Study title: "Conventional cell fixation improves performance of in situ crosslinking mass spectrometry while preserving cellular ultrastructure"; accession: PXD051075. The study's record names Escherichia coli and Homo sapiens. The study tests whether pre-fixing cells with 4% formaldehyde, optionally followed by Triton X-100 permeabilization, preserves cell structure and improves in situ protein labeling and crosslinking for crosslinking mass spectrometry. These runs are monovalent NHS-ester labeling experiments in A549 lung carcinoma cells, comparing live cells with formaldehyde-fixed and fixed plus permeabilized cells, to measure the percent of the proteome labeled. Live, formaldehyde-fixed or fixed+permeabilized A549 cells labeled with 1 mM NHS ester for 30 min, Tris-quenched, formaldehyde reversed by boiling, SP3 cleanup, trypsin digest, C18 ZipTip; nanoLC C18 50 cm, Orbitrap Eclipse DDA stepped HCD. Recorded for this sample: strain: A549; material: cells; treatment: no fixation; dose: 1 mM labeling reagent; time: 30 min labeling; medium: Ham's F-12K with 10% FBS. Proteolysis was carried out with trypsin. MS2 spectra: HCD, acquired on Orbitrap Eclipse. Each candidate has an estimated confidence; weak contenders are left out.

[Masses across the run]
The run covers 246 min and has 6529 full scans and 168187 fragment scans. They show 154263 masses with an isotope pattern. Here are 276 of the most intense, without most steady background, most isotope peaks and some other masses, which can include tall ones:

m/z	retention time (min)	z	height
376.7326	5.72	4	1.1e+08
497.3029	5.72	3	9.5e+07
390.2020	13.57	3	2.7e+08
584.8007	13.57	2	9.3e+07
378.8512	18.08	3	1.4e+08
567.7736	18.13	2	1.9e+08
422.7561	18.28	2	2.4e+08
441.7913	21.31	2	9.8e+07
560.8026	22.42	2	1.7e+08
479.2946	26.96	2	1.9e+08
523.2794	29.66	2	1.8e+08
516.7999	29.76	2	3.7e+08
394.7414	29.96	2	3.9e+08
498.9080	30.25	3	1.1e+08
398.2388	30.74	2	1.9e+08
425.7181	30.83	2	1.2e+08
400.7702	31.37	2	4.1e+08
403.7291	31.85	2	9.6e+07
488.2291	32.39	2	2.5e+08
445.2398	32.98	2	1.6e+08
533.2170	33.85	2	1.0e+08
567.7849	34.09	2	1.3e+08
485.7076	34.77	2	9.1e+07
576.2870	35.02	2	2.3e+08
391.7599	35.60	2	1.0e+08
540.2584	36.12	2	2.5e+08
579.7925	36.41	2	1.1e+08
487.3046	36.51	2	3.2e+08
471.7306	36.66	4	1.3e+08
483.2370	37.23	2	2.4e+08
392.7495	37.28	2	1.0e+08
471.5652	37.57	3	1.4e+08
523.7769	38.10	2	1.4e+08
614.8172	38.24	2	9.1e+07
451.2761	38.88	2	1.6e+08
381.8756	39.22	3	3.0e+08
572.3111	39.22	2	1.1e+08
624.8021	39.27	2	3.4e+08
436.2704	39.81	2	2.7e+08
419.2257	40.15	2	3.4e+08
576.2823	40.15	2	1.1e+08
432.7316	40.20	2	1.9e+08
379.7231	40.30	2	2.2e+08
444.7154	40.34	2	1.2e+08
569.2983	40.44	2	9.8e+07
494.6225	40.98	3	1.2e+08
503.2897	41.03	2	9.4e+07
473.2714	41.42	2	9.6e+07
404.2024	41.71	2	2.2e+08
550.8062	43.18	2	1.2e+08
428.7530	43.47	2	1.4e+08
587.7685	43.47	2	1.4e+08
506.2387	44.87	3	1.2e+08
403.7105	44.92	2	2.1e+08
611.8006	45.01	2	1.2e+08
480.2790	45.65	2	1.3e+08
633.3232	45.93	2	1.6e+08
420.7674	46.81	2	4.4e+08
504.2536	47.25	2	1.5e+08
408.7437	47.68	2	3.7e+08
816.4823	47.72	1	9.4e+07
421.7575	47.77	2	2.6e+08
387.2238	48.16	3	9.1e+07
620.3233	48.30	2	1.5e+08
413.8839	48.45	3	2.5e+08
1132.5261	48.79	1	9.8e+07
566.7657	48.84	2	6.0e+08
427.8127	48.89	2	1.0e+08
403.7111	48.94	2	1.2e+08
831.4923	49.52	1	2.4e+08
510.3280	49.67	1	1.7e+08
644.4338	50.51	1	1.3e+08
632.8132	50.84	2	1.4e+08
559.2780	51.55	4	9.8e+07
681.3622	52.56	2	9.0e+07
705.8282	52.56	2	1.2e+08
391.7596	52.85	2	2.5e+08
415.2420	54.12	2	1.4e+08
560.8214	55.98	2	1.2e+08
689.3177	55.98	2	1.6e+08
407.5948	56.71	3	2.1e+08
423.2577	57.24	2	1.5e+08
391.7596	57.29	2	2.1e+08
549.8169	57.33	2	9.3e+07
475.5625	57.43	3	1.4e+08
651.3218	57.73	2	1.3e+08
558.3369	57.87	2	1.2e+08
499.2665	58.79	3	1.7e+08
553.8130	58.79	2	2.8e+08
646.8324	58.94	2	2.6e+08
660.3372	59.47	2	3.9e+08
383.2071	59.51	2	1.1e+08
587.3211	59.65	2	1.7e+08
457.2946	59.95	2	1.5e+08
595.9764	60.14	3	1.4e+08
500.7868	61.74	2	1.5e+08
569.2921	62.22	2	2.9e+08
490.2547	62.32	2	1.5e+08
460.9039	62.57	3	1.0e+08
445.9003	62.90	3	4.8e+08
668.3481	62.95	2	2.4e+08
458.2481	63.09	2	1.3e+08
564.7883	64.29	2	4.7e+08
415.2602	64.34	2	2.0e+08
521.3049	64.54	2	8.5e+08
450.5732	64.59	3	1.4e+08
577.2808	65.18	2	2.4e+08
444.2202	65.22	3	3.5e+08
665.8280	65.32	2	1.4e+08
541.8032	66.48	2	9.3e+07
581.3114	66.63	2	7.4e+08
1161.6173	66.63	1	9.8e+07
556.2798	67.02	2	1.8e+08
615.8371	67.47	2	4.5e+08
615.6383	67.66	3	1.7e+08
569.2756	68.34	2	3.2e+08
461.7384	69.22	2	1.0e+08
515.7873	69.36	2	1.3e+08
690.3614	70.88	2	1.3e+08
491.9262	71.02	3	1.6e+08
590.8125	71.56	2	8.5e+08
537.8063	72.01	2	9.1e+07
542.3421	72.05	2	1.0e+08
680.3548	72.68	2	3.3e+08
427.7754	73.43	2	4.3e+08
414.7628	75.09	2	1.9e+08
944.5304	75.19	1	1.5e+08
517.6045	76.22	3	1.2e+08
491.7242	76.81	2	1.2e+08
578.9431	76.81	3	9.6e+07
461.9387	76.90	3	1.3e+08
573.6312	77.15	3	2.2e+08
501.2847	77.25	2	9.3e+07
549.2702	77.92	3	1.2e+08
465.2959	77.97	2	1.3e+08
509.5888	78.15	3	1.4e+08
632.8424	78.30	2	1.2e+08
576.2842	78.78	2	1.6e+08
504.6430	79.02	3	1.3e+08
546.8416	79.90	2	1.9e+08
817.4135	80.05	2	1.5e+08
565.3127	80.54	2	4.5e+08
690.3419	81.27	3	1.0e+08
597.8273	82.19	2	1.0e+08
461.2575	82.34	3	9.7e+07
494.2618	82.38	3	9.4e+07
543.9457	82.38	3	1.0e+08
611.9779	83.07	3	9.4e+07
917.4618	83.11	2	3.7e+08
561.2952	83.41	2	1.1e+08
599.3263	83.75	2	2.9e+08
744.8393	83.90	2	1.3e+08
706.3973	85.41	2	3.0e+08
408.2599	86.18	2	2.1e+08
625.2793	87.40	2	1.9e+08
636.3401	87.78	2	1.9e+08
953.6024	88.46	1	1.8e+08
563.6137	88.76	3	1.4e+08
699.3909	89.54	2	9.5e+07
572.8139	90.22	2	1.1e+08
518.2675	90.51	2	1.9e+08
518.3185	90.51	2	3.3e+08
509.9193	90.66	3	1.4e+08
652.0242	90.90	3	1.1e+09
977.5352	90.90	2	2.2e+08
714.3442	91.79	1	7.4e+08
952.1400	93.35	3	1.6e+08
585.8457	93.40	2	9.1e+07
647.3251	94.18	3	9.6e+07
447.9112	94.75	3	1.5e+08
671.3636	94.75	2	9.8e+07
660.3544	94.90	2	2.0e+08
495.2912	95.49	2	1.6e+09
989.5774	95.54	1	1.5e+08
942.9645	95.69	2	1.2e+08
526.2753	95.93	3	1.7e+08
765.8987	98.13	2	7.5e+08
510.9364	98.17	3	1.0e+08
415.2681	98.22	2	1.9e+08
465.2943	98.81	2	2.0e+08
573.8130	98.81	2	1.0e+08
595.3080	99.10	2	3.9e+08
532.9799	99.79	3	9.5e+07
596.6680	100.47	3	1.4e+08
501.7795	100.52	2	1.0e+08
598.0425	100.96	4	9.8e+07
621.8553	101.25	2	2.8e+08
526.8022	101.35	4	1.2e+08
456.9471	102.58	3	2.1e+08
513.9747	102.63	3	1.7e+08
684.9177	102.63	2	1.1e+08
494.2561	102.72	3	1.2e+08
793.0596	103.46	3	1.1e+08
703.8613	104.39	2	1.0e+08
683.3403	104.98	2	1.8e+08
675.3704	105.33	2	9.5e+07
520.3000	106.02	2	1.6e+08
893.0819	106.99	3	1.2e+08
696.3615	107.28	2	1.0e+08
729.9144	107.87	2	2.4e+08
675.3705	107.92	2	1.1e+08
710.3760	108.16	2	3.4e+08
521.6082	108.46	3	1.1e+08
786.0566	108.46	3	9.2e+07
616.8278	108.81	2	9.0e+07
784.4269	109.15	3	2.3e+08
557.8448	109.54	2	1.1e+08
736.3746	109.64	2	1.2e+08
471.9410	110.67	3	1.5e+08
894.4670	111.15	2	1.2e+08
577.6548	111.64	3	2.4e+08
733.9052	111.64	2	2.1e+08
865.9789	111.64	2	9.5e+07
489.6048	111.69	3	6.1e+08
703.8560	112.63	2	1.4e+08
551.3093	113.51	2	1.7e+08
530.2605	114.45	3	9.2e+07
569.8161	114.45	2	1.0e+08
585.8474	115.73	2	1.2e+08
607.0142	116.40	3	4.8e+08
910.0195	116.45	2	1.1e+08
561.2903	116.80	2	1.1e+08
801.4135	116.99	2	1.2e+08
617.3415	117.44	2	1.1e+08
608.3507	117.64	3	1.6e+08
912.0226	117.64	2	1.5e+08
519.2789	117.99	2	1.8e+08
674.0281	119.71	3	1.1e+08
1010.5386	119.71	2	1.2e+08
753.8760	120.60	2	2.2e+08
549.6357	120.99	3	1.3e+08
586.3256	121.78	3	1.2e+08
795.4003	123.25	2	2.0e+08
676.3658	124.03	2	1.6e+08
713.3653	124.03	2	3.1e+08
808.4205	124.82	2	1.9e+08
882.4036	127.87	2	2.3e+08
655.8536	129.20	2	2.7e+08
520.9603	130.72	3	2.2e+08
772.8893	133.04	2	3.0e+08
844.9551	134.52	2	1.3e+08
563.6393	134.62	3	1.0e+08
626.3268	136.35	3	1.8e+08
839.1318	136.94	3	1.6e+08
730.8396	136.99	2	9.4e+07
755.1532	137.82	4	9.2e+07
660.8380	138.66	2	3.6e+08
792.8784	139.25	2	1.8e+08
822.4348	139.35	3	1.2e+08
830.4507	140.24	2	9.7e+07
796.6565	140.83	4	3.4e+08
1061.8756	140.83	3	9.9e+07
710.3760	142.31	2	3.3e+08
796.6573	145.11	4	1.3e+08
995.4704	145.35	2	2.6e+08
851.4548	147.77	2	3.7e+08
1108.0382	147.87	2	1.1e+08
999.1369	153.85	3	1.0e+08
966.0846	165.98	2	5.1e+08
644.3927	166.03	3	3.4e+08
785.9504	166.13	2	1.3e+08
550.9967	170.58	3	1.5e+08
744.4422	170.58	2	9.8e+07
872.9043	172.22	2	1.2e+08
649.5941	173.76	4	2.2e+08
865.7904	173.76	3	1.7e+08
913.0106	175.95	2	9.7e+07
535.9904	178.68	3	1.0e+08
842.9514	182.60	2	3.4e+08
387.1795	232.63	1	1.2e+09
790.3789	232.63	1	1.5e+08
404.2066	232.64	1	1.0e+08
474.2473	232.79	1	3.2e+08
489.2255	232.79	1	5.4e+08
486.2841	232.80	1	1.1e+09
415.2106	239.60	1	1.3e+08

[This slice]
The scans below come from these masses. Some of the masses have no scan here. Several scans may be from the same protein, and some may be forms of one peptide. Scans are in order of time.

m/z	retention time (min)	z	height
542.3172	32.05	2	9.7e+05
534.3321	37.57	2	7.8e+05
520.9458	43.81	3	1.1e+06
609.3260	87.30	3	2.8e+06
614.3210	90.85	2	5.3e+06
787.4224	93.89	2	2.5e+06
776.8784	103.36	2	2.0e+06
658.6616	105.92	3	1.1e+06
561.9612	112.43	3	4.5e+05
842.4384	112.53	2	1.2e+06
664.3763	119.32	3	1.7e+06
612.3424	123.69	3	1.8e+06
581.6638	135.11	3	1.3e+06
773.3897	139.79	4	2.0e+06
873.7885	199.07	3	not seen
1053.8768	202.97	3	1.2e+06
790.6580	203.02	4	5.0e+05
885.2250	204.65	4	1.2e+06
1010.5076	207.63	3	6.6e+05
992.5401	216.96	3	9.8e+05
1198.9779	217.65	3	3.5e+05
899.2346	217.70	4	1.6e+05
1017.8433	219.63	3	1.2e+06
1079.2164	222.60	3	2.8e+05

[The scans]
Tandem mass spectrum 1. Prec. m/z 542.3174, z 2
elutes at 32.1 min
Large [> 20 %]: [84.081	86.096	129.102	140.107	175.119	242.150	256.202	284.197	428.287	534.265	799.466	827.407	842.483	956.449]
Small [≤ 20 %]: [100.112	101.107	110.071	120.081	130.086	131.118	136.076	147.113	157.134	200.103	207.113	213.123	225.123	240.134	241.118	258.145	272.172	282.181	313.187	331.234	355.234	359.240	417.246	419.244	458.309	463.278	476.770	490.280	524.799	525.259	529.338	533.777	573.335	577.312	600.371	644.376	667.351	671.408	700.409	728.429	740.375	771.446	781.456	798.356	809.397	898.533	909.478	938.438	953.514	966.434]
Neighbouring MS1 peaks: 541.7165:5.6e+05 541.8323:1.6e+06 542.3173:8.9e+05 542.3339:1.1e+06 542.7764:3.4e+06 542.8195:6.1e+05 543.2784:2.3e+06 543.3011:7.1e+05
Labelled peaks:
Imm-L/I	86.096
y1	175.119
b2-NH3	225.123
b2	242.150
b3	313.187
y2	359.240
y3	458.309
y6	700.409
y7	771.446
y8	842.483
y9-NH3	953.514
Interpretation: LQAAGNAVK(+56.03)R
How sure: 90%
From: Talin-1 (TLN1, Q9Y490) (or a close relative)

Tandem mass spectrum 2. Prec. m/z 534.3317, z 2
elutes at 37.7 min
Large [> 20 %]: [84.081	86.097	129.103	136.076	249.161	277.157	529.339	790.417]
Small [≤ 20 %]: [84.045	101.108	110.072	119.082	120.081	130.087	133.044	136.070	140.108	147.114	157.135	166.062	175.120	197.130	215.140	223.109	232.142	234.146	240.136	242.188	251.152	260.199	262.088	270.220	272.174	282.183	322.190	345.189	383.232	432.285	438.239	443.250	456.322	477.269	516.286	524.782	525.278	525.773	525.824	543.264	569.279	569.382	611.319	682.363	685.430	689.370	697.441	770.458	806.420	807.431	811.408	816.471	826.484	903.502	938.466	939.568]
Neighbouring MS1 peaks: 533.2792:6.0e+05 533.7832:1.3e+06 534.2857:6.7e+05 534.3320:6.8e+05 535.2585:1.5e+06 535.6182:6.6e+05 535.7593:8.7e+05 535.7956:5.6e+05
Labelled peaks:
Imm-E-H2O	84.045
Imm-K-NH3	84.081
Imm-L/I	86.097
a1	101.108
y1	175.120
b2	242.188
y2	272.174
precursor-NH3++	525.824
y4	569.382
y5	697.441
y6	826.484
y7	939.568
Interpretation: KLEQLK(+56.03)PR
How sure: 40%
From: Talin-1 (TLN1, Q9Y490) (or a close relative), if the peptide is right

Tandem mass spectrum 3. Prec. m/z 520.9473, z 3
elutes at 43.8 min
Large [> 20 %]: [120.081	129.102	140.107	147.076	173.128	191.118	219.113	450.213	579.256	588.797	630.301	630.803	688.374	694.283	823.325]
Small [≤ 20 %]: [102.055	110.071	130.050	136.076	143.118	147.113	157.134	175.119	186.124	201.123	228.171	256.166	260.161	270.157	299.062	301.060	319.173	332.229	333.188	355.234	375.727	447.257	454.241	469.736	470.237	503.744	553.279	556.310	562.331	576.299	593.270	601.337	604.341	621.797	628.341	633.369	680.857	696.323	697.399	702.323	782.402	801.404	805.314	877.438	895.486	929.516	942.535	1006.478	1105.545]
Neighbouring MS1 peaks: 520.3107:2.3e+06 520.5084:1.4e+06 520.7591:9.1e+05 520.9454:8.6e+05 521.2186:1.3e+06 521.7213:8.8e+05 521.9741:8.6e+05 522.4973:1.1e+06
Labelled peaks:
Imm-E	102.055
a2	173.128
y1	175.119
b2	201.123
y3	333.188
y12+++	454.241
y9++	503.744
y10++	553.279
y5	562.331
y11++	588.797
y6	633.369
y12++	680.857
y8	877.438
y9	1006.478
y10	1105.545
Interpretation: TVK(+56.03)AVEDEATKGTR
How sure: 90%
From: Talin-1 (TLN1, Q9Y490)

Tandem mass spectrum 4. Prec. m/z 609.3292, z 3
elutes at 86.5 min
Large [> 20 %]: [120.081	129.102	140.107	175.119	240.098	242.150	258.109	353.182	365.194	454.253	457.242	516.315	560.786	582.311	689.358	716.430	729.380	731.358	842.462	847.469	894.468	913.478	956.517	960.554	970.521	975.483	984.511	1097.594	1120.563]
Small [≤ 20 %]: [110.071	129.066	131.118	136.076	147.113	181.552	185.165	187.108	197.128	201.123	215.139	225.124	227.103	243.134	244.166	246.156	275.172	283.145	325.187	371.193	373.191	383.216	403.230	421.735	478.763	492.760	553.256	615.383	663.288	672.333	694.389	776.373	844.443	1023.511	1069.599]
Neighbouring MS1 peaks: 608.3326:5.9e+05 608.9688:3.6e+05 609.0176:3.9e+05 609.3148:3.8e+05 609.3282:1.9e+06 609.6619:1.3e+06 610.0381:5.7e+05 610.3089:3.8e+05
Labelled peaks:
Imm-H	110.071
Imm-F	120.081
int(GA)	129.066
y1	175.119
int(SL)	201.123
int(K(+56.03)G)	242.150
a3	244.166
y2	246.156
y5-NH3++	283.145
int(EK(+56.03)G-H2O)	353.182
y6++	365.194
int(EK(+56.03)G)	371.193
y3	383.216
y7++	421.735
y4	454.253
b8++	457.242
b9++	492.760
y5	582.311
b6	672.333
y6	729.380
y7	842.462
b8	913.478
a9	956.517
y9	970.521
b9	984.511
a10	1069.599
b10	1097.594
Interpretation: ASLRDEK(+56.03)GALFQAHAR
How sure: 90%
From: Acyl-coenzyme A thioesterase 1 (ACOT1, Q86TX2) (or a close relative)

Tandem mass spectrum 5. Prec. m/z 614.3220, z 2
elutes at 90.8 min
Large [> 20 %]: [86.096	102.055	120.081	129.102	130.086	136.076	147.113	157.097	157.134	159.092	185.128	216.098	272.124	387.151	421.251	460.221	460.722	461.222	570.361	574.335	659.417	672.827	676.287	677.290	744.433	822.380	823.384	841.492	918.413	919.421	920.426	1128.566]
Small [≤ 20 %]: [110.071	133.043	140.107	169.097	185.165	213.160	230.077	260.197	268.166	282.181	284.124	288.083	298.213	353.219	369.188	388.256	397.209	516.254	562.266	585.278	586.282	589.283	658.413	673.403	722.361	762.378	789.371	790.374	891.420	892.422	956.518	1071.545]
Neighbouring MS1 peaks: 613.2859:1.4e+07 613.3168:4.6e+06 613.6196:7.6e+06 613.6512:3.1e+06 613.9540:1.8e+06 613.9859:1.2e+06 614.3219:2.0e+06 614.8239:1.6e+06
Labelled peaks:
Imm-L/I	86.096
a2	129.102
y1-NH3	130.086
y1	147.113
b2	157.097
Imm-W	159.092
y2	260.197
int(PAV)	268.166
b3	272.124
int(DPA)	284.124
int(GDD)	288.083
b4	387.151
y3	388.256
y7++	421.251
y4	574.335
y5	673.403
y6	744.433
b8-H2O	822.380
y7	841.492
y8	956.518
y9	1071.545
y10	1128.566
Interpretation: VGDDPAVWQLK
How sure: 99%
From: Talin-1 (TLN1, Q9Y490)

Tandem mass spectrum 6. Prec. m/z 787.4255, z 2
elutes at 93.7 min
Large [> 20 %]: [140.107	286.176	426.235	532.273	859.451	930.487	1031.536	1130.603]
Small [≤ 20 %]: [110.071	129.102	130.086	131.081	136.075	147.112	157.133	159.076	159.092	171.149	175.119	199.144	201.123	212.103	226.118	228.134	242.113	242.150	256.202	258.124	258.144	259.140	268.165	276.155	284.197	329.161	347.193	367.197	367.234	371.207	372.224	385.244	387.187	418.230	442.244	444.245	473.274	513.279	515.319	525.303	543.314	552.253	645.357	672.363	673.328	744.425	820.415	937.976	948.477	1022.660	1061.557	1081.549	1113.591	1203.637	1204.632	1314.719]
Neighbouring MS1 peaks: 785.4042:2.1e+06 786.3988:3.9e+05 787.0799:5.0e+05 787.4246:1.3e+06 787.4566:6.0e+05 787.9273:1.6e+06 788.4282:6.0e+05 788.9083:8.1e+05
Labelled peaks:
y1-H2O	129.102
y1-NH3	130.086
a2	131.081
y1	147.112
b2	159.076
int(VT)	201.123
int(IN)	228.134
b3-H2O	242.113
int(K(+56.03)V-CO)	256.202
y2-H2O	258.144
int(TK(+56.03)-H2O)	268.165
y2	276.155
int(K(+56.03)V)	284.197
int(TK(+56.03))	286.176
y3	347.193
int(TK(+56.03)V-H2O)	367.234
int(TK(+56.03)V)	385.244
int(VTAD)	387.187
y4	418.230
b4-H2O	426.235
b4	444.245
b10-NH3++	513.279
a5	515.319
b5-H2O	525.303
y5	532.273
b5	543.314
y6	645.357
y7	744.425
y8	859.451
y9	930.487
y10	1031.536
y11	1130.603
y12	1314.719
Interpretation: SATK(+56.03)VTADVINAAEK
How sure: 90%
From: D-3-phosphoglycerate dehydrogenase (PHGDH, O43175)

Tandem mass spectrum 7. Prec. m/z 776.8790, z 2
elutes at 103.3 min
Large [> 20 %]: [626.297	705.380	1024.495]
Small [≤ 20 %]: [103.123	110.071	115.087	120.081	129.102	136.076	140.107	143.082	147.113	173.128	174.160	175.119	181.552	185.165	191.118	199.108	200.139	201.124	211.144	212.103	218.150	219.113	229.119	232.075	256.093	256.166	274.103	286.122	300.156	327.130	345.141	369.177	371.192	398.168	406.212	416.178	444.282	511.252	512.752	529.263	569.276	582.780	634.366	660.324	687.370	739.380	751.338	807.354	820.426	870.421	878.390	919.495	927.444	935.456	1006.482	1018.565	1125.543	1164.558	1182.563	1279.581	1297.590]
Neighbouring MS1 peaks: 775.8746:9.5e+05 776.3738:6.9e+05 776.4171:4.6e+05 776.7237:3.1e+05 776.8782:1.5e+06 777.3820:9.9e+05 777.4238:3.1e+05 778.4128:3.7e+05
Labelled peaks:
a2	115.087
y1-H2O	129.102
Imm-Y	136.076
b2	143.082
y1	147.113
int(TP)	199.108
y2-H2O	200.139
y2-NH3	201.124
y2	218.150
int(LD)	229.119
int(DGT-H2O)	256.093
b3	256.166
int(DGT)	274.103
int(PGM)	286.122
int(ALD)	300.156
b4	371.192
y4	406.212
b6-H2O	511.252
y10++	512.752
b6	529.263
y5	569.276
y12-H2O++	582.780
y6	626.297
y7	739.380
y8	870.421
y10	1024.495
y11	1125.543
y12-H2O	1164.558
y12	1182.563
y13-H2O	1279.581
y13	1297.590
Interpretation: AALDGTPGMIGYGMAK
How sure: 99%
From: Dihydropteridine reductase (QDPR, P09417)

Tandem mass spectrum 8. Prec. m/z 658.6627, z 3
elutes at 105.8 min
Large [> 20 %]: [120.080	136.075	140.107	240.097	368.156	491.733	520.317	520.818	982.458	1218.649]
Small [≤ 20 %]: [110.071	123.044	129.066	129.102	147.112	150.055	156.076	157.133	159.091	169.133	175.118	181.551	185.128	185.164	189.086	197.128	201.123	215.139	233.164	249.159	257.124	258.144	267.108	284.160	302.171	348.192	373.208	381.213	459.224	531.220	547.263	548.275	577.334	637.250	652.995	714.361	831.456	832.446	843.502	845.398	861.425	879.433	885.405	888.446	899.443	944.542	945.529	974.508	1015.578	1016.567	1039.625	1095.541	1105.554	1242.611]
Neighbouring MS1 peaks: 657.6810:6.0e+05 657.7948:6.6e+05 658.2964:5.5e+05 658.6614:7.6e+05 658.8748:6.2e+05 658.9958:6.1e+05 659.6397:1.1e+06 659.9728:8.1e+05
Labelled peaks:
Imm-H	110.071
Imm-F	120.080
Imm-Y	136.075
y1	156.076
b2-NH3	240.097
b2	257.124
y2-H2O	267.108
int(YK(+56.03))	348.192
b3-NH3	368.156
y8++	491.733
b4-NH3	531.220
y9++	548.275
b5-H2O	714.361
b6-H2O	861.425
b6	879.433
y7	885.405
b7-H2O	974.508
y8	982.458
y9	1095.541
y10	1242.611
Interpretation: QQQYK(+56.03)FLPSELRDEH
How sure: 40%
From: Talin-1 (TLN1, Q9Y490), if the peptide is right

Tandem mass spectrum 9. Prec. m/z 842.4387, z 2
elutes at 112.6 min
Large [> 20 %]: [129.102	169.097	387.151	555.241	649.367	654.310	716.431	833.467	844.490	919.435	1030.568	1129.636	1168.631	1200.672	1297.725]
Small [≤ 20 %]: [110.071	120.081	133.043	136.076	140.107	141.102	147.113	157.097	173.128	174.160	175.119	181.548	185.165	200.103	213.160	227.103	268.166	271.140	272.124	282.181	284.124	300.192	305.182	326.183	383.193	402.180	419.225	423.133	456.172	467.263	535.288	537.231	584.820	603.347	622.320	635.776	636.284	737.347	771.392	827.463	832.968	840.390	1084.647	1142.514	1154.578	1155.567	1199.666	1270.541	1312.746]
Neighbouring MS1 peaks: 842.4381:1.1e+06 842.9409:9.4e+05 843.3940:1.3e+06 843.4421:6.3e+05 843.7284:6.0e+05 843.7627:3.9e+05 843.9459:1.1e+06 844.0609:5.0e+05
Compared with scan 5, the neutral mass is about 456.23 Da heavier. Recurring here: scan 5's b2, b3, b4 and y1. Shifted by that mass: that scan's y2 to 716.431 (y6 here), y3 to 844.490 (y7 here), y4 to 1030.568 (y8 here), y5 to 1129.636 (y9 here), y6 to 1200.672 (y10 here).
Labelled peaks:
a2	129.102
int(PA-CO)	141.102
y1	147.113
b2	157.097
int(PA)	169.097
int(PAV)	268.166
b3	272.124
int(DPA)	284.124
y3	305.182
int(DPAV)	383.193
b4	387.151
y4	419.225
b6-H2O	537.231
b6	555.241
y5	603.347
y11++	649.367
b7	654.310
y6	716.431
y7-NH3	827.463
b8	840.390
y7	844.490
y8	1030.568
y9	1129.636
y10	1200.672
y11	1297.725
Interpretation: VGDDPAVWQLK(+56.03)NSAK
How sure: 90%
From: Talin-1 (TLN1, Q9Y490)

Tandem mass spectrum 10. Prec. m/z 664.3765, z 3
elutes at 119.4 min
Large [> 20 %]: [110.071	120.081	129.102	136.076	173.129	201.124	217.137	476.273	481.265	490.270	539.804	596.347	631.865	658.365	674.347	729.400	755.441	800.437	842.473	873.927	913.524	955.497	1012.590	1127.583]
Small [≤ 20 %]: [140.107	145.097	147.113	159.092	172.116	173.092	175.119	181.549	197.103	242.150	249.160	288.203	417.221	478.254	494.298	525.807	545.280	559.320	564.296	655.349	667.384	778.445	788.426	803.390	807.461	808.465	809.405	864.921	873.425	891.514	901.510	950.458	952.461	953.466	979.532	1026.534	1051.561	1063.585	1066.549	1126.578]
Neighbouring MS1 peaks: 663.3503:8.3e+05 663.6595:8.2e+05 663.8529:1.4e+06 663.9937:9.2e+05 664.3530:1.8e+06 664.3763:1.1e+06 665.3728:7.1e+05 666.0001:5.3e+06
Labelled peaks:
Imm-H	110.071
b2-NH3++	120.081
y1	175.119
int(LQ)	242.150
y4	417.221
b8-H2O++	481.265
b8++	490.270
b9++	539.804
y5	545.280
b10++	596.347
b11++	631.865
y6	658.365
b12++	667.384
y7	729.400
b6	755.441
y8	800.437
b7	842.473
y9	913.524
b8	979.532
y10	1012.590
Interpretation: RVSEK(+56.03)VSHVLAALQAGNR
How sure: 80%
From: Talin-1 (TLN1, Q9Y490), if the peptide is right

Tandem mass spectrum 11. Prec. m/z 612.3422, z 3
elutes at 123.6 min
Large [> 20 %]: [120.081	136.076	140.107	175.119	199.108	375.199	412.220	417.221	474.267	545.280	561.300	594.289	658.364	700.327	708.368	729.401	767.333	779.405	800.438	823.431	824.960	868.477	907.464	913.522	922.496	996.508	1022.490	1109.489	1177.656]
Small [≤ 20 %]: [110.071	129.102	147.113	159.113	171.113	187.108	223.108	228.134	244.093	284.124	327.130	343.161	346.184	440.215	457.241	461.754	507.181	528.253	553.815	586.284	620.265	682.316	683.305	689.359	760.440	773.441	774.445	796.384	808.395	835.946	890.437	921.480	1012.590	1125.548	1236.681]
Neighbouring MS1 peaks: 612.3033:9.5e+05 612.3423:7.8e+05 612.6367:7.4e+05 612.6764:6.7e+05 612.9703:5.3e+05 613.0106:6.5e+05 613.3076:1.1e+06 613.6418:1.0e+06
Labelled peaks:
Imm-H	110.071
a2	159.113
y1	175.119
b2	187.108
y3	346.184
b7++	412.220
y4	417.221
b8++	461.754
y5-NH3	528.253
y5	545.280
b10++	553.815
y6	658.364
y7	729.401
y14++	760.440
y8	800.438
b7	823.431
y15++	824.960
y16++	868.477
y9	913.522
b8	922.496
y10	1012.590
b11	1177.656
y12	1236.681
Interpretation: VSEK(+56.03)VSHVLAALQAGNR
How sure: 80%
From: Talin-1 (TLN1, Q9Y490), if the peptide is right

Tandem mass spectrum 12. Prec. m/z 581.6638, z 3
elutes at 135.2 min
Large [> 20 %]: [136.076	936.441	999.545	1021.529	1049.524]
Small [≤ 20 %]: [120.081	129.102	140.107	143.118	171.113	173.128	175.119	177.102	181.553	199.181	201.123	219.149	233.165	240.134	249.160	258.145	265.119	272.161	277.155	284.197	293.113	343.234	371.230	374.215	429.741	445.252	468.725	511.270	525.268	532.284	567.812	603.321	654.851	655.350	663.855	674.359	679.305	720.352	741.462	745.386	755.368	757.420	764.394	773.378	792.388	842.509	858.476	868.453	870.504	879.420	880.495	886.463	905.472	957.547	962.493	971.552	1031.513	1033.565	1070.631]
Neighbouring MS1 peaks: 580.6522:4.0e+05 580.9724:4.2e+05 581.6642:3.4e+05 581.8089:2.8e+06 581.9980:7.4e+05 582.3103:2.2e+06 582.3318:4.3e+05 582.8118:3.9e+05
Labelled peaks:
a2	173.128
y1	175.119
b2	201.123
b3	272.161
y3	374.215
y8++	429.741
y4	445.252
y5	532.284
y6	603.321
y7	674.359
y8	858.476
y9	957.547
y10	1070.631
Interpretation: SIAAATSALVK(+56.03)AASAAQR
How sure: 90%
From: Talin-1 (TLN1, Q9Y490)

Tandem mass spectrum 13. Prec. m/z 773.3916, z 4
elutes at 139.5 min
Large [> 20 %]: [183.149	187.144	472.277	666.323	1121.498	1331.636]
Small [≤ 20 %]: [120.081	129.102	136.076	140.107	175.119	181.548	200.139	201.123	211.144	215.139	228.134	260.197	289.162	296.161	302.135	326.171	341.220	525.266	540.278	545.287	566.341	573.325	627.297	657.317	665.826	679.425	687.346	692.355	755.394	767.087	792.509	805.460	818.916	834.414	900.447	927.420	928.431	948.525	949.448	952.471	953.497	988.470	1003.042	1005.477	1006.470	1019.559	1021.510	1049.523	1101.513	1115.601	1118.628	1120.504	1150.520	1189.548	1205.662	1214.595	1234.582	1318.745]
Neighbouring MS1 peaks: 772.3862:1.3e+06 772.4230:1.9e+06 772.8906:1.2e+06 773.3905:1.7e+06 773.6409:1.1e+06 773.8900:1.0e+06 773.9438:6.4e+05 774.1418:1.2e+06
Labelled peaks:
Imm-F	120.081
Imm-Y	136.076
y1	175.119
y8++	525.266
y4	545.287
b4	566.341
b5	679.425
y5	692.355
b6	792.509
b13++	818.916
b14++	900.447
y7	952.471
y16++	988.470
b16++	1021.510
y8	1049.523
b8	1115.601
Interpretation: RK(+56.03)PQIIC(+57.02)YPETGHYIEPPYFPLC(+57.02)R
How sure: 35%
From: Acyl-coenzyme A thioesterase 1 (ACOT1, Q86TX2) (or a close relative), if the peptide is right

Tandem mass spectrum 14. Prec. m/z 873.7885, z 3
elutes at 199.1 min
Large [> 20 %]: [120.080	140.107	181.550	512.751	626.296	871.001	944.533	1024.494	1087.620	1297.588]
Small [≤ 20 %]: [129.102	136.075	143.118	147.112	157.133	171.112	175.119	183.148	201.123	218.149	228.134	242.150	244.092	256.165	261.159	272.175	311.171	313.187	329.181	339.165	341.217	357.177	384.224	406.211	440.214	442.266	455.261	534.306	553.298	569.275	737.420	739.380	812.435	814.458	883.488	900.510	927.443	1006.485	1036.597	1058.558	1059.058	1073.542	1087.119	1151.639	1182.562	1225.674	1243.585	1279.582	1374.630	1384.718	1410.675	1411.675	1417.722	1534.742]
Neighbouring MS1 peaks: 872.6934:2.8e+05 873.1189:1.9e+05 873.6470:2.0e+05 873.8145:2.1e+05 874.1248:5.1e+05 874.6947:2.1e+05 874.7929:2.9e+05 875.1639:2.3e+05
Against scan 7, this peptide measures about 1066.60 Da heavier. Recurring here: scan 7's y4, y5, y6, y7, y10, y10++, y12 and y13.
Labelled peaks:
y1-H2O	129.102
Imm-Y	136.075
y1	147.112
y2-NH3	201.123
y2	218.149
int(GGL)	228.134
int(LAG)	242.150
b3	244.092
int(AAL)	256.165
int(GAK(+56.03))	313.187
a4	329.181
b4-H2O	339.165
int(GGLL)	341.217
b4	357.177
int(AGAK(+56.03))	384.224
y4	406.211
y10++	512.751
b11++	534.306
b6-H2O	553.298
y5	569.275
y6	626.296
b8-H2O	737.420
y7	739.380
b10	883.488
y9	927.443
y10	1024.494
y12	1182.562
y13-H2O	1279.582
y13	1297.588
y14	1410.675
y14 M+1	1411.675
y16-H2O	1534.742
Interpretation: EGGLLTLAGAK(+56.03)AALDGTPGMIGYGMAK
How sure: 90%
From: Dihydropteridine reductase (QDPR, P09417)

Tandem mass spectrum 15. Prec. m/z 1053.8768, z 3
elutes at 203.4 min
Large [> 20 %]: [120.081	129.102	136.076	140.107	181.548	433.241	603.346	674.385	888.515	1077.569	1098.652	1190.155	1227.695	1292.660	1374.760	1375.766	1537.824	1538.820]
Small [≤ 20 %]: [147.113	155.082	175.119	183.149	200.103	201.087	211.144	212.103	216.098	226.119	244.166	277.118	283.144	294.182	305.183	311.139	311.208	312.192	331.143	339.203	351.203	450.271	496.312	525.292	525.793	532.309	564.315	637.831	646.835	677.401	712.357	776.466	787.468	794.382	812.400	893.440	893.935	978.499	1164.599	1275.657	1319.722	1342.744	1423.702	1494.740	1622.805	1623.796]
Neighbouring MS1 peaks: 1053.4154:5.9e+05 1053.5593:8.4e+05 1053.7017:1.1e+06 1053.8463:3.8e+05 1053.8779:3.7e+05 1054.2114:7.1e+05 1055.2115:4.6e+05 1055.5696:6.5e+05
Labelled peaks:
Imm-F	120.081
y1-H2O	129.102
Imm-Y	136.076
y1	147.113
int(PL-CO)	183.149
int(AQ)	200.103
b2	201.087
int(PL)	211.144
int(SQ)	216.098
int(FE)	277.118
int(YF-CO)	283.144
int(PLT-H2O)	294.182
y3	305.183
int(YF)	311.139
int(PLT)	312.192
int(QMA)	331.143
y5	433.241
int(PLTLA)	496.312
y6	532.309
y7	603.346
b12-H2O++	637.831
b12++	646.835
y8	674.385
b13++	712.357
y9	787.468
b8	794.382
y10	888.515
b16++	893.440
b16++ M+1	893.935
b9	978.499
b10	1077.569
y12	1098.652
b11	1164.599
y13	1227.695
b12	1292.660
y14	1374.760
y14 M+1	1375.766
b13	1423.702
b14	1494.740
y15	1537.824
y15 M+1	1538.820
b15	1622.805
b15 M+1	1623.796
Interpretation: AEASQLGHK(+56.03)VSQMAQYFEPLTLAAVGAASK
How sure: 90%
From: Talin-1 (TLN1, Q9Y490)

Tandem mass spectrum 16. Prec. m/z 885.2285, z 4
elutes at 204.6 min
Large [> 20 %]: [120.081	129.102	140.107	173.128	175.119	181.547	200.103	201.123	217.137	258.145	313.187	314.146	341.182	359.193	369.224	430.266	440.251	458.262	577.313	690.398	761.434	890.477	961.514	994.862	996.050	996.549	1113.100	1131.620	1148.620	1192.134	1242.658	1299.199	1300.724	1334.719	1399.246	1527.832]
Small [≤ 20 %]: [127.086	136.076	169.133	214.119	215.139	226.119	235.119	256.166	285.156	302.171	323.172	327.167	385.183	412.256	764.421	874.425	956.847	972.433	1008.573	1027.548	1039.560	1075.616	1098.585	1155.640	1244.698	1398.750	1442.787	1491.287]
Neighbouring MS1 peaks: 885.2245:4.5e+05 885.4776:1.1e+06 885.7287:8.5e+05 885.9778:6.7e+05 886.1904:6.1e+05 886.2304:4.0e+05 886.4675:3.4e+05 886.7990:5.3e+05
Labelled peaks:
Imm-F	120.081
a2	173.128
y1	175.119
int(AQ)	200.103
b2	201.123
int(VN)	214.119
int(LT)	215.139
int(PH)	235.119
int(GVV)	256.166
int(TGV)	258.145
int(VNA)	285.156
b3	302.171
int(VVN)	313.187
int(NAQ)	314.146
b4-H2O	341.182
b4	359.193
int(NAQA)	385.183
a5	430.266
b5-H2O	440.251
b5	458.262
y5	577.313
y6	690.398
y7	761.434
y14++	764.421
y8	890.477
y9	961.514
y18++	996.050
y18++ M+1	996.549
y29+++	1027.548
y19++	1039.560
y20++	1113.100
y11	1131.620
y21++	1148.620
b12	1155.640
y22++	1192.134
y12	1244.698
y24++	1299.199
y25++	1334.719
y26++	1398.750
y26++ M+1	1399.246
y28++	1491.287
y14	1527.832
Interpretation: SLTGVVNAQALTSAFSPHTKPWIGLAEALGTLMR
How sure: 99%
From: D-3-phosphoglycerate dehydrogenase (PHGDH, O43175)

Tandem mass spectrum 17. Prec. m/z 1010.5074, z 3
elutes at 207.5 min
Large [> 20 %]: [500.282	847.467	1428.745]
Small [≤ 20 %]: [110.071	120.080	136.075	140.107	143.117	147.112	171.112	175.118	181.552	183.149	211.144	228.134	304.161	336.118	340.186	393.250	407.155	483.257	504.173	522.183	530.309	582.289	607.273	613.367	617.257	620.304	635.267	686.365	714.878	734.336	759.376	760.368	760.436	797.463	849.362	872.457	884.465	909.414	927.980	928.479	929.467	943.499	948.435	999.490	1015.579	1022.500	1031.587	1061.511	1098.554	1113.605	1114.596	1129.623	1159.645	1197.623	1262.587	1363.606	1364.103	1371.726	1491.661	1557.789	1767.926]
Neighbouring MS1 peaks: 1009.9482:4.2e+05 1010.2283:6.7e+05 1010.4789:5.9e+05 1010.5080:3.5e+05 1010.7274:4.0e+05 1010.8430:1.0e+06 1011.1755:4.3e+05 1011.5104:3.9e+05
Labelled peaks:
Imm-F	120.080
Imm-Y	136.075
y1	175.118
int(PL-CO)	183.149
int(PL)	211.144
int(LN)	228.134
y2	304.161
b3	336.118
int(PLE)	340.186
b4	407.155
y4-NH3	483.257
y4	500.282
b5-H2O	504.173
b5	522.183
a6	607.273
y5	613.367
b6-H2O	617.257
b6	635.267
y11++	686.365
y12++	714.878
b7	734.336
y6	760.436
y7	847.467
b8	849.362
y15++	884.465
y16++	927.980
y16++ M+1	928.479
b9	948.435
y8	1031.587
b10	1061.511
y9	1159.645
b12	1262.587
y11	1371.726
y12	1428.745
y13	1557.789
y15	1767.926
Interpretation: DGYADIVDVLNSPLEGPDQK(+56.03)SFIPVER
How sure: 90%
From: Acyl-coenzyme A thioesterase 1 (ACOT1, Q86TX2) (or a close relative)

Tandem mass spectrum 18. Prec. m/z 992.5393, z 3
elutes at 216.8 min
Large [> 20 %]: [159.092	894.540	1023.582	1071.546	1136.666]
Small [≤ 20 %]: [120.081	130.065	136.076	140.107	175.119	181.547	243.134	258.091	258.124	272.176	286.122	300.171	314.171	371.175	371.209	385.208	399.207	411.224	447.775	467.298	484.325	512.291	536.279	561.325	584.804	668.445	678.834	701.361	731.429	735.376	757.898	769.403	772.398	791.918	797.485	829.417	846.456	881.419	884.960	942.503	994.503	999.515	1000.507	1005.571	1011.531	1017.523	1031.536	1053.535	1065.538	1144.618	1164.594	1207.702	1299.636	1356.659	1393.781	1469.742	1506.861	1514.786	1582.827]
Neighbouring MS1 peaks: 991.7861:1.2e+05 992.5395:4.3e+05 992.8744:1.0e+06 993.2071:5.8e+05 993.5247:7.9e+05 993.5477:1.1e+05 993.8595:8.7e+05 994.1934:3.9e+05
Labelled peaks:
Imm-F	120.081
Imm-W	159.092
y1	175.119
int(LE)	243.134
int(WA)	258.124
int(LW-CO)	272.176
int(PMG)	286.122
int(LW)	300.171
int(EK(+56.03))	314.171
int(LWA)	371.209
int(PMGL)	399.207
int(PEK(+56.03))	411.224
y7++	447.775
y4-NH3	467.298
y4	484.325
y8++	512.291
b7-H2O	536.279
y5	668.445
b8	701.361
b9	772.398
y6	797.485
b10	829.417
y7	894.540
b11	942.503
y8-H2O	1005.571
y8	1023.582
b12-H2O	1053.535
b12	1071.546
y9	1136.666
y10	1207.702
b14	1299.636
b15	1356.659
y11	1393.781
b16	1469.742
y12	1506.861
b17	1582.827
Interpretation: APALGGSFAGLEPMGLLWALEPEK(+56.03)PLVR
How sure: 85%
From: Acyl-coenzyme A thioesterase 1 (ACOT1, Q86TX2) (or a close relative)

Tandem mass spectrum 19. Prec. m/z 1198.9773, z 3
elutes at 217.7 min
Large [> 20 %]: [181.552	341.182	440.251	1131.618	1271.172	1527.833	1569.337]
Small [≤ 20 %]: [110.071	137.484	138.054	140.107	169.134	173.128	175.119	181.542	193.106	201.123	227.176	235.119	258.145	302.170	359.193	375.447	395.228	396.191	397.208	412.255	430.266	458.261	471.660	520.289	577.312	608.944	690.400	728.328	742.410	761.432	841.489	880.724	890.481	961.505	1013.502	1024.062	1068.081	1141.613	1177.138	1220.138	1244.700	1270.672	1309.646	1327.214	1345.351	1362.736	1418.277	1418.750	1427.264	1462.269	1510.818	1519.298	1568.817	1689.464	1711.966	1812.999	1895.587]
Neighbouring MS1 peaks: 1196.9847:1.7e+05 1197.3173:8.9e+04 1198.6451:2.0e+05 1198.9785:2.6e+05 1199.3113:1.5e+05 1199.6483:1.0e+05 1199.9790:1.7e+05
Labelled peaks:
Imm-H	110.071
a2	173.128
y1	175.119
b2	201.123
int(PH)	235.119
int(TGV)	258.145
b3	302.170
b4-H2O	341.182
b4	359.193
a5	430.266
b5-H2O	440.251
b5	458.261
y4	520.289
y5	577.312
y6	690.400
b8	742.410
y7	761.432
y8	890.481
y9	961.505
y18++	1024.062
y11	1131.618
y22++	1220.138
y12	1244.700
y23++	1270.672
y23++ M+1	1271.172
y24++	1327.214
y25++	1362.736
y27++	1462.269
y14-NH3	1510.818
y28++	1519.298
y14	1527.833
y29++	1568.817
y15	1711.966
y16	1812.999
Interpretation: SLTGVVNAQALTSAFSPHTK(+56.03)PWIGLAEALGTLMR with an M+1 precursor
How sure: 90%
From: D-3-phosphoglycerate dehydrogenase (PHGDH, O43175)

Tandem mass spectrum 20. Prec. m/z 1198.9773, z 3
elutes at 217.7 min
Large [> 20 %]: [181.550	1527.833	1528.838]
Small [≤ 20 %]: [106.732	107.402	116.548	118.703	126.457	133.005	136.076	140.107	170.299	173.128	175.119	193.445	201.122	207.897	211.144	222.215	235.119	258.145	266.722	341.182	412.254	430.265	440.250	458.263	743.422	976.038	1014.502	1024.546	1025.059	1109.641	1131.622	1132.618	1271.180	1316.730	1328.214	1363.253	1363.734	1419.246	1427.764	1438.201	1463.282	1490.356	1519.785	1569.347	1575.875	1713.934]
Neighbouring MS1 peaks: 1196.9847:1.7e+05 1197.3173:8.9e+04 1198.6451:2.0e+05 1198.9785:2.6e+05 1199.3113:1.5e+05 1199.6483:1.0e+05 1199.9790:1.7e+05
Labelled peaks:
a2	173.128
y1	175.119
b2	201.122
int(TGV)	258.145
b4-H2O	341.182
a5	430.265
b5-H2O	440.250
b5	458.263
y7-H2O	743.422
y17++	976.038
y18++	1024.546
y11	1131.622
y20-H2O++	1132.618
y23++	1271.180
y25++	1363.253
y28++	1519.785
y14	1527.833
y14 M+1	1528.838
y29++	1569.347
Interpretation: SLTGVVNAQALTSAFSPHTK(+57.02)PWIGLAEALGTLMR
How sure: 30%
Next best: SLTGVVNAQALTSAFSPH(+57.02)TKPWIGLAEALGTLMR [5%]
From: D-3-phosphoglycerate dehydrogenase (PHGDH, O43175), if the peptide is right

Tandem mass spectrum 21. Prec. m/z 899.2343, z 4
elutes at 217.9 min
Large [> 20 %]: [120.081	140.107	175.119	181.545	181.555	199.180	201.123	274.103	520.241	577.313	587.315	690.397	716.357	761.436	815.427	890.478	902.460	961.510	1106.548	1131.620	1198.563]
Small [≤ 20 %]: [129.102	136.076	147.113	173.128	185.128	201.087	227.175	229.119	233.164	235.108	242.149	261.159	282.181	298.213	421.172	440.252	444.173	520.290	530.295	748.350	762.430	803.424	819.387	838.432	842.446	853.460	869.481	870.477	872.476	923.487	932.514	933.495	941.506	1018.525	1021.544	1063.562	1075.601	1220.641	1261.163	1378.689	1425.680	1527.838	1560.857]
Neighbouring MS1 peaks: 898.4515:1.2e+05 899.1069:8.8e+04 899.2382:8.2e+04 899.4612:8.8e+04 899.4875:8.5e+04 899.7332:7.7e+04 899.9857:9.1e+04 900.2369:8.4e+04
Labelled peaks:
Imm-F	120.081
a2	173.128
y1	175.119
b2	201.123
int(GLA)	242.149
b5-H2O	440.252
y4	520.290
y5	577.313
y6	690.397
y7	761.436
int(PHTK(+56.03)PW)	803.424
b9	870.477
y8	890.478
b10-H2O	923.487
b10	941.506
y9	961.510
y11	1131.620
y14	1527.838
Interpretation: SLTGVVNAQALTSAFSPHTK(+56.03)PWIGLAEALGTLMR
How sure: 40%
From: D-3-phosphoglycerate dehydrogenase (PHGDH, O43175), if the peptide is right

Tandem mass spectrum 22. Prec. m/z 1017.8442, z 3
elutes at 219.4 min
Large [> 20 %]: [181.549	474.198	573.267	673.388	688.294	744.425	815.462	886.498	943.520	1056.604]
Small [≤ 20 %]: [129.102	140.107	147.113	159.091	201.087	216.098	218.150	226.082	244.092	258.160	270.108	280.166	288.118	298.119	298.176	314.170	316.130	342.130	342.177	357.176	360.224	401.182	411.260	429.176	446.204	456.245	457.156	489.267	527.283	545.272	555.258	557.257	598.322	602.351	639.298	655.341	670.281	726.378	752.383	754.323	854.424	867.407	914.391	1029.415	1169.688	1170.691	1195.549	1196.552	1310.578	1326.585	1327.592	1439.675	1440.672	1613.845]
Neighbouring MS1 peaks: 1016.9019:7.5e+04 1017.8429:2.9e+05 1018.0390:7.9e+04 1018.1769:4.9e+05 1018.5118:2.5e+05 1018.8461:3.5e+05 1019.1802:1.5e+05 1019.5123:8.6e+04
Labelled peaks:
y1-H2O	129.102
y1	147.113
Imm-W	159.091
int(AE)	201.087
int(EN-CO)	216.098
y2	218.150
int(EN-H2O)	226.082
int(EN)	244.092
b3-H2O	270.108
int(PTV-H2O)	280.166
b3	288.118
int(EW-H2O)	298.119
int(PTV)	298.176
int(IAE)	314.170
int(EW)	316.130
int(DPE)	342.130
int(NEL)	357.176
y4	360.224
int(WVD)	401.182
int(PTVI)	411.260
a4	446.204
int(DPED)	457.156
b4	474.198
y5	489.267
a5	545.272
b5-H2O	555.258
b5	573.267
y6	602.351
int(PEDPTV)	639.298
b6-H2O	670.281
y7	673.388
b6	688.294
y8	744.425
y9	815.462
y10	886.498
b8	914.391
y11	943.520
b9	1029.415
y12	1056.604
y13	1169.688
y13 M+1	1170.691
b12	1326.585
b12 M+1	1327.592
b13	1439.675
b13 M+1	1440.672
Interpretation: GTEWVDPEDPTVIAENELLGAAAAIEAAAK
How sure: 99%
From: Talin-1 (TLN1, Q9Y490)

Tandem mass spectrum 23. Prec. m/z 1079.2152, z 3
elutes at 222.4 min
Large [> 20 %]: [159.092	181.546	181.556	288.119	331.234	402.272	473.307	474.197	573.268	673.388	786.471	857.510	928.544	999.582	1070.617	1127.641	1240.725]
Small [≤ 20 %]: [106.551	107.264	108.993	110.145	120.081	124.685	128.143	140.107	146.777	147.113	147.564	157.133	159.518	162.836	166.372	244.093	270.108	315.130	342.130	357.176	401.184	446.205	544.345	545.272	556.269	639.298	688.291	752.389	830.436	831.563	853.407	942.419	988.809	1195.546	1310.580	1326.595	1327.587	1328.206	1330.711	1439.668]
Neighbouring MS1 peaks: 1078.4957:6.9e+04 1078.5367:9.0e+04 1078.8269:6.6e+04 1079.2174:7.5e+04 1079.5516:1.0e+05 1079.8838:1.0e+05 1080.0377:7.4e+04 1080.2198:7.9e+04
Relative to scan 22, the neutral mass is about 184.11 Da heavier. The peaks in common include scan 22's b3, b4, b5, b6, b12, b13 and y1. Shifted by that mass: scan 22's y2 to 402.272 (y3 here), y4 to 544.345 (y5 here), y5 to 673.388 (y6 here), y6 to 786.471 (y7 here), y7 to 857.510 (y8 here).
Labelled peaks:
y1	147.113
Imm-W	159.092
int(EN)	244.093
b3-H2O	270.108
b3	288.119
int(AEN)	315.130
y2	331.234
int(DPE)	342.130
int(NEL)	357.176
int(WVD)	401.184
y3	402.272
a4	446.205
y4	473.307
b4	474.197
y5	544.345
a5	545.272
b5	573.268
int(PEDPTV)	639.298
y6	673.388
b6	688.291
y7	786.471
y8	857.510
y9	928.544
y10	999.582
y11	1070.617
y12	1127.641
y13	1240.725
b12	1326.595
b13	1439.668
Interpretation: GTEWVDPEDPTVIAENELLGAAAAIEAAAK(+56.03)K
How sure: 90%
From: Talin-1 (TLN1, Q9Y490)

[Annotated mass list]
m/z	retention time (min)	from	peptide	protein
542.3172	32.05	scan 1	LQAAGNAVK(+56.03)R	TLN1 (or a close relative)
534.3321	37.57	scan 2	KLEQLK(+56.03)PR (only a guess)	TLN1 (or a close relative), if the peptide is right
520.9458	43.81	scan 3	TVK(+56.03)AVEDEATKGTR	TLN1
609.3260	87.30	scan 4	ASLRDEK(+56.03)GALFQAHAR	ACOT1 (or a close relative)
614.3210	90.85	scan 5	VGDDPAVWQLK	TLN1
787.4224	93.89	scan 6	SATK(+56.03)VTADVINAAEK	PHGDH
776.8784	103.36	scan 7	AALDGTPGMIGYGMAK	QDPR
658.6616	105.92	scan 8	QQQYK(+56.03)FLPSELRDEH (only a guess)	TLN1, if the peptide is right
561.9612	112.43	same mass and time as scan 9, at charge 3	VGDDPAVWQLK(+56.03)NSAK	TLN1
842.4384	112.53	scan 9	VGDDPAVWQLK(+56.03)NSAK	TLN1
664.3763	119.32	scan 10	RVSEK(+56.03)VSHVLAALQAGNR (uncertain)	TLN1, if the peptide is right
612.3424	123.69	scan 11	VSEK(+56.03)VSHVLAALQAGNR (uncertain)	TLN1, if the peptide is right
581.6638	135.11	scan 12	SIAAATSALVK(+56.03)AASAAQR	TLN1
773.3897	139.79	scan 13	RK(+56.03)PQIIC(+57.02)YPETGHYIEPPYFPLC(+57.02)R (only a guess)	ACOT1 (or a close relative), if the peptide is right
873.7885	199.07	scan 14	EGGLLTLAGAK(+56.03)AALDGTPGMIGYGMAK	QDPR
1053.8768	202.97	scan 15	AEASQLGHK(+56.03)VSQMAQYFEPLTLAAVGAASK	TLN1
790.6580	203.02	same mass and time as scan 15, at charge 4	AEASQLGHK(+56.03)VSQMAQYFEPLTLAAVGAASK	TLN1
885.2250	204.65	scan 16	SLTGVVNAQALTSAFSPHTKPWIGLAEALGTLMR	PHGDH
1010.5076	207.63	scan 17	DGYADIVDVLNSPLEGPDQK(+56.03)SFIPVER	ACOT1 (or a close relative)
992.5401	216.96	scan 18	APALGGSFAGLEPMGLLWALEPEK(+56.03)PLVR	ACOT1 (or a close relative)
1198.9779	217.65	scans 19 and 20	SLTGVVNAQALTSAFSPHTK(+56.03)PWIGLAEALGTLMR with an M+1 precursor	PHGDH
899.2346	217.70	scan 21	SLTGVVNAQALTSAFSPHTK(+56.03)PWIGLAEALGTLMR (only a guess)	PHGDH, if the peptide is right
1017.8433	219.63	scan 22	GTEWVDPEDPTVIAENELLGAAAAIEAAAK	TLN1
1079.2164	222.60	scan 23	GTEWVDPEDPTVIAENELLGAAAAIEAAAK(+56.03)K	TLN1

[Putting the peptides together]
- Scans 1, 3, 5, 9, 12, 15, 22 and 23: 8 peptides of Talin-1 (TLN1, Q9Y490). These scans cover residues 1722-1751, 2105-2119, 2131-2144, 2292-2322, 2351-2368 and 2456-2465 of its 2541 residues. 1 of the peptides could also come from a close relative. Scans 2, 8, 10 and 11 may belong here too.
- Scans 4, 17 and 18: 3 peptides of Acyl-coenzyme A thioesterase 1 (ACOT1, Q86TX2). These scans cover residues 36-51, 65-92 and 287-313 of its 421 residues. Each could also come from a close relative. Scan 13 may belong here too.
- Scans 6, 16 and 19: 2 peptides of D-3-phosphoglycerate dehydrogenase (PHGDH, O43175). These scans cover residues 55-69 and 311-344 of its 533 residues. Scans 20 and 21 may belong here too.
- Scans 7 and 14: 2 peptides of Dihydropteridine reductase (QDPR, P09417). These scans cover residues 128-154 of its 244 residues.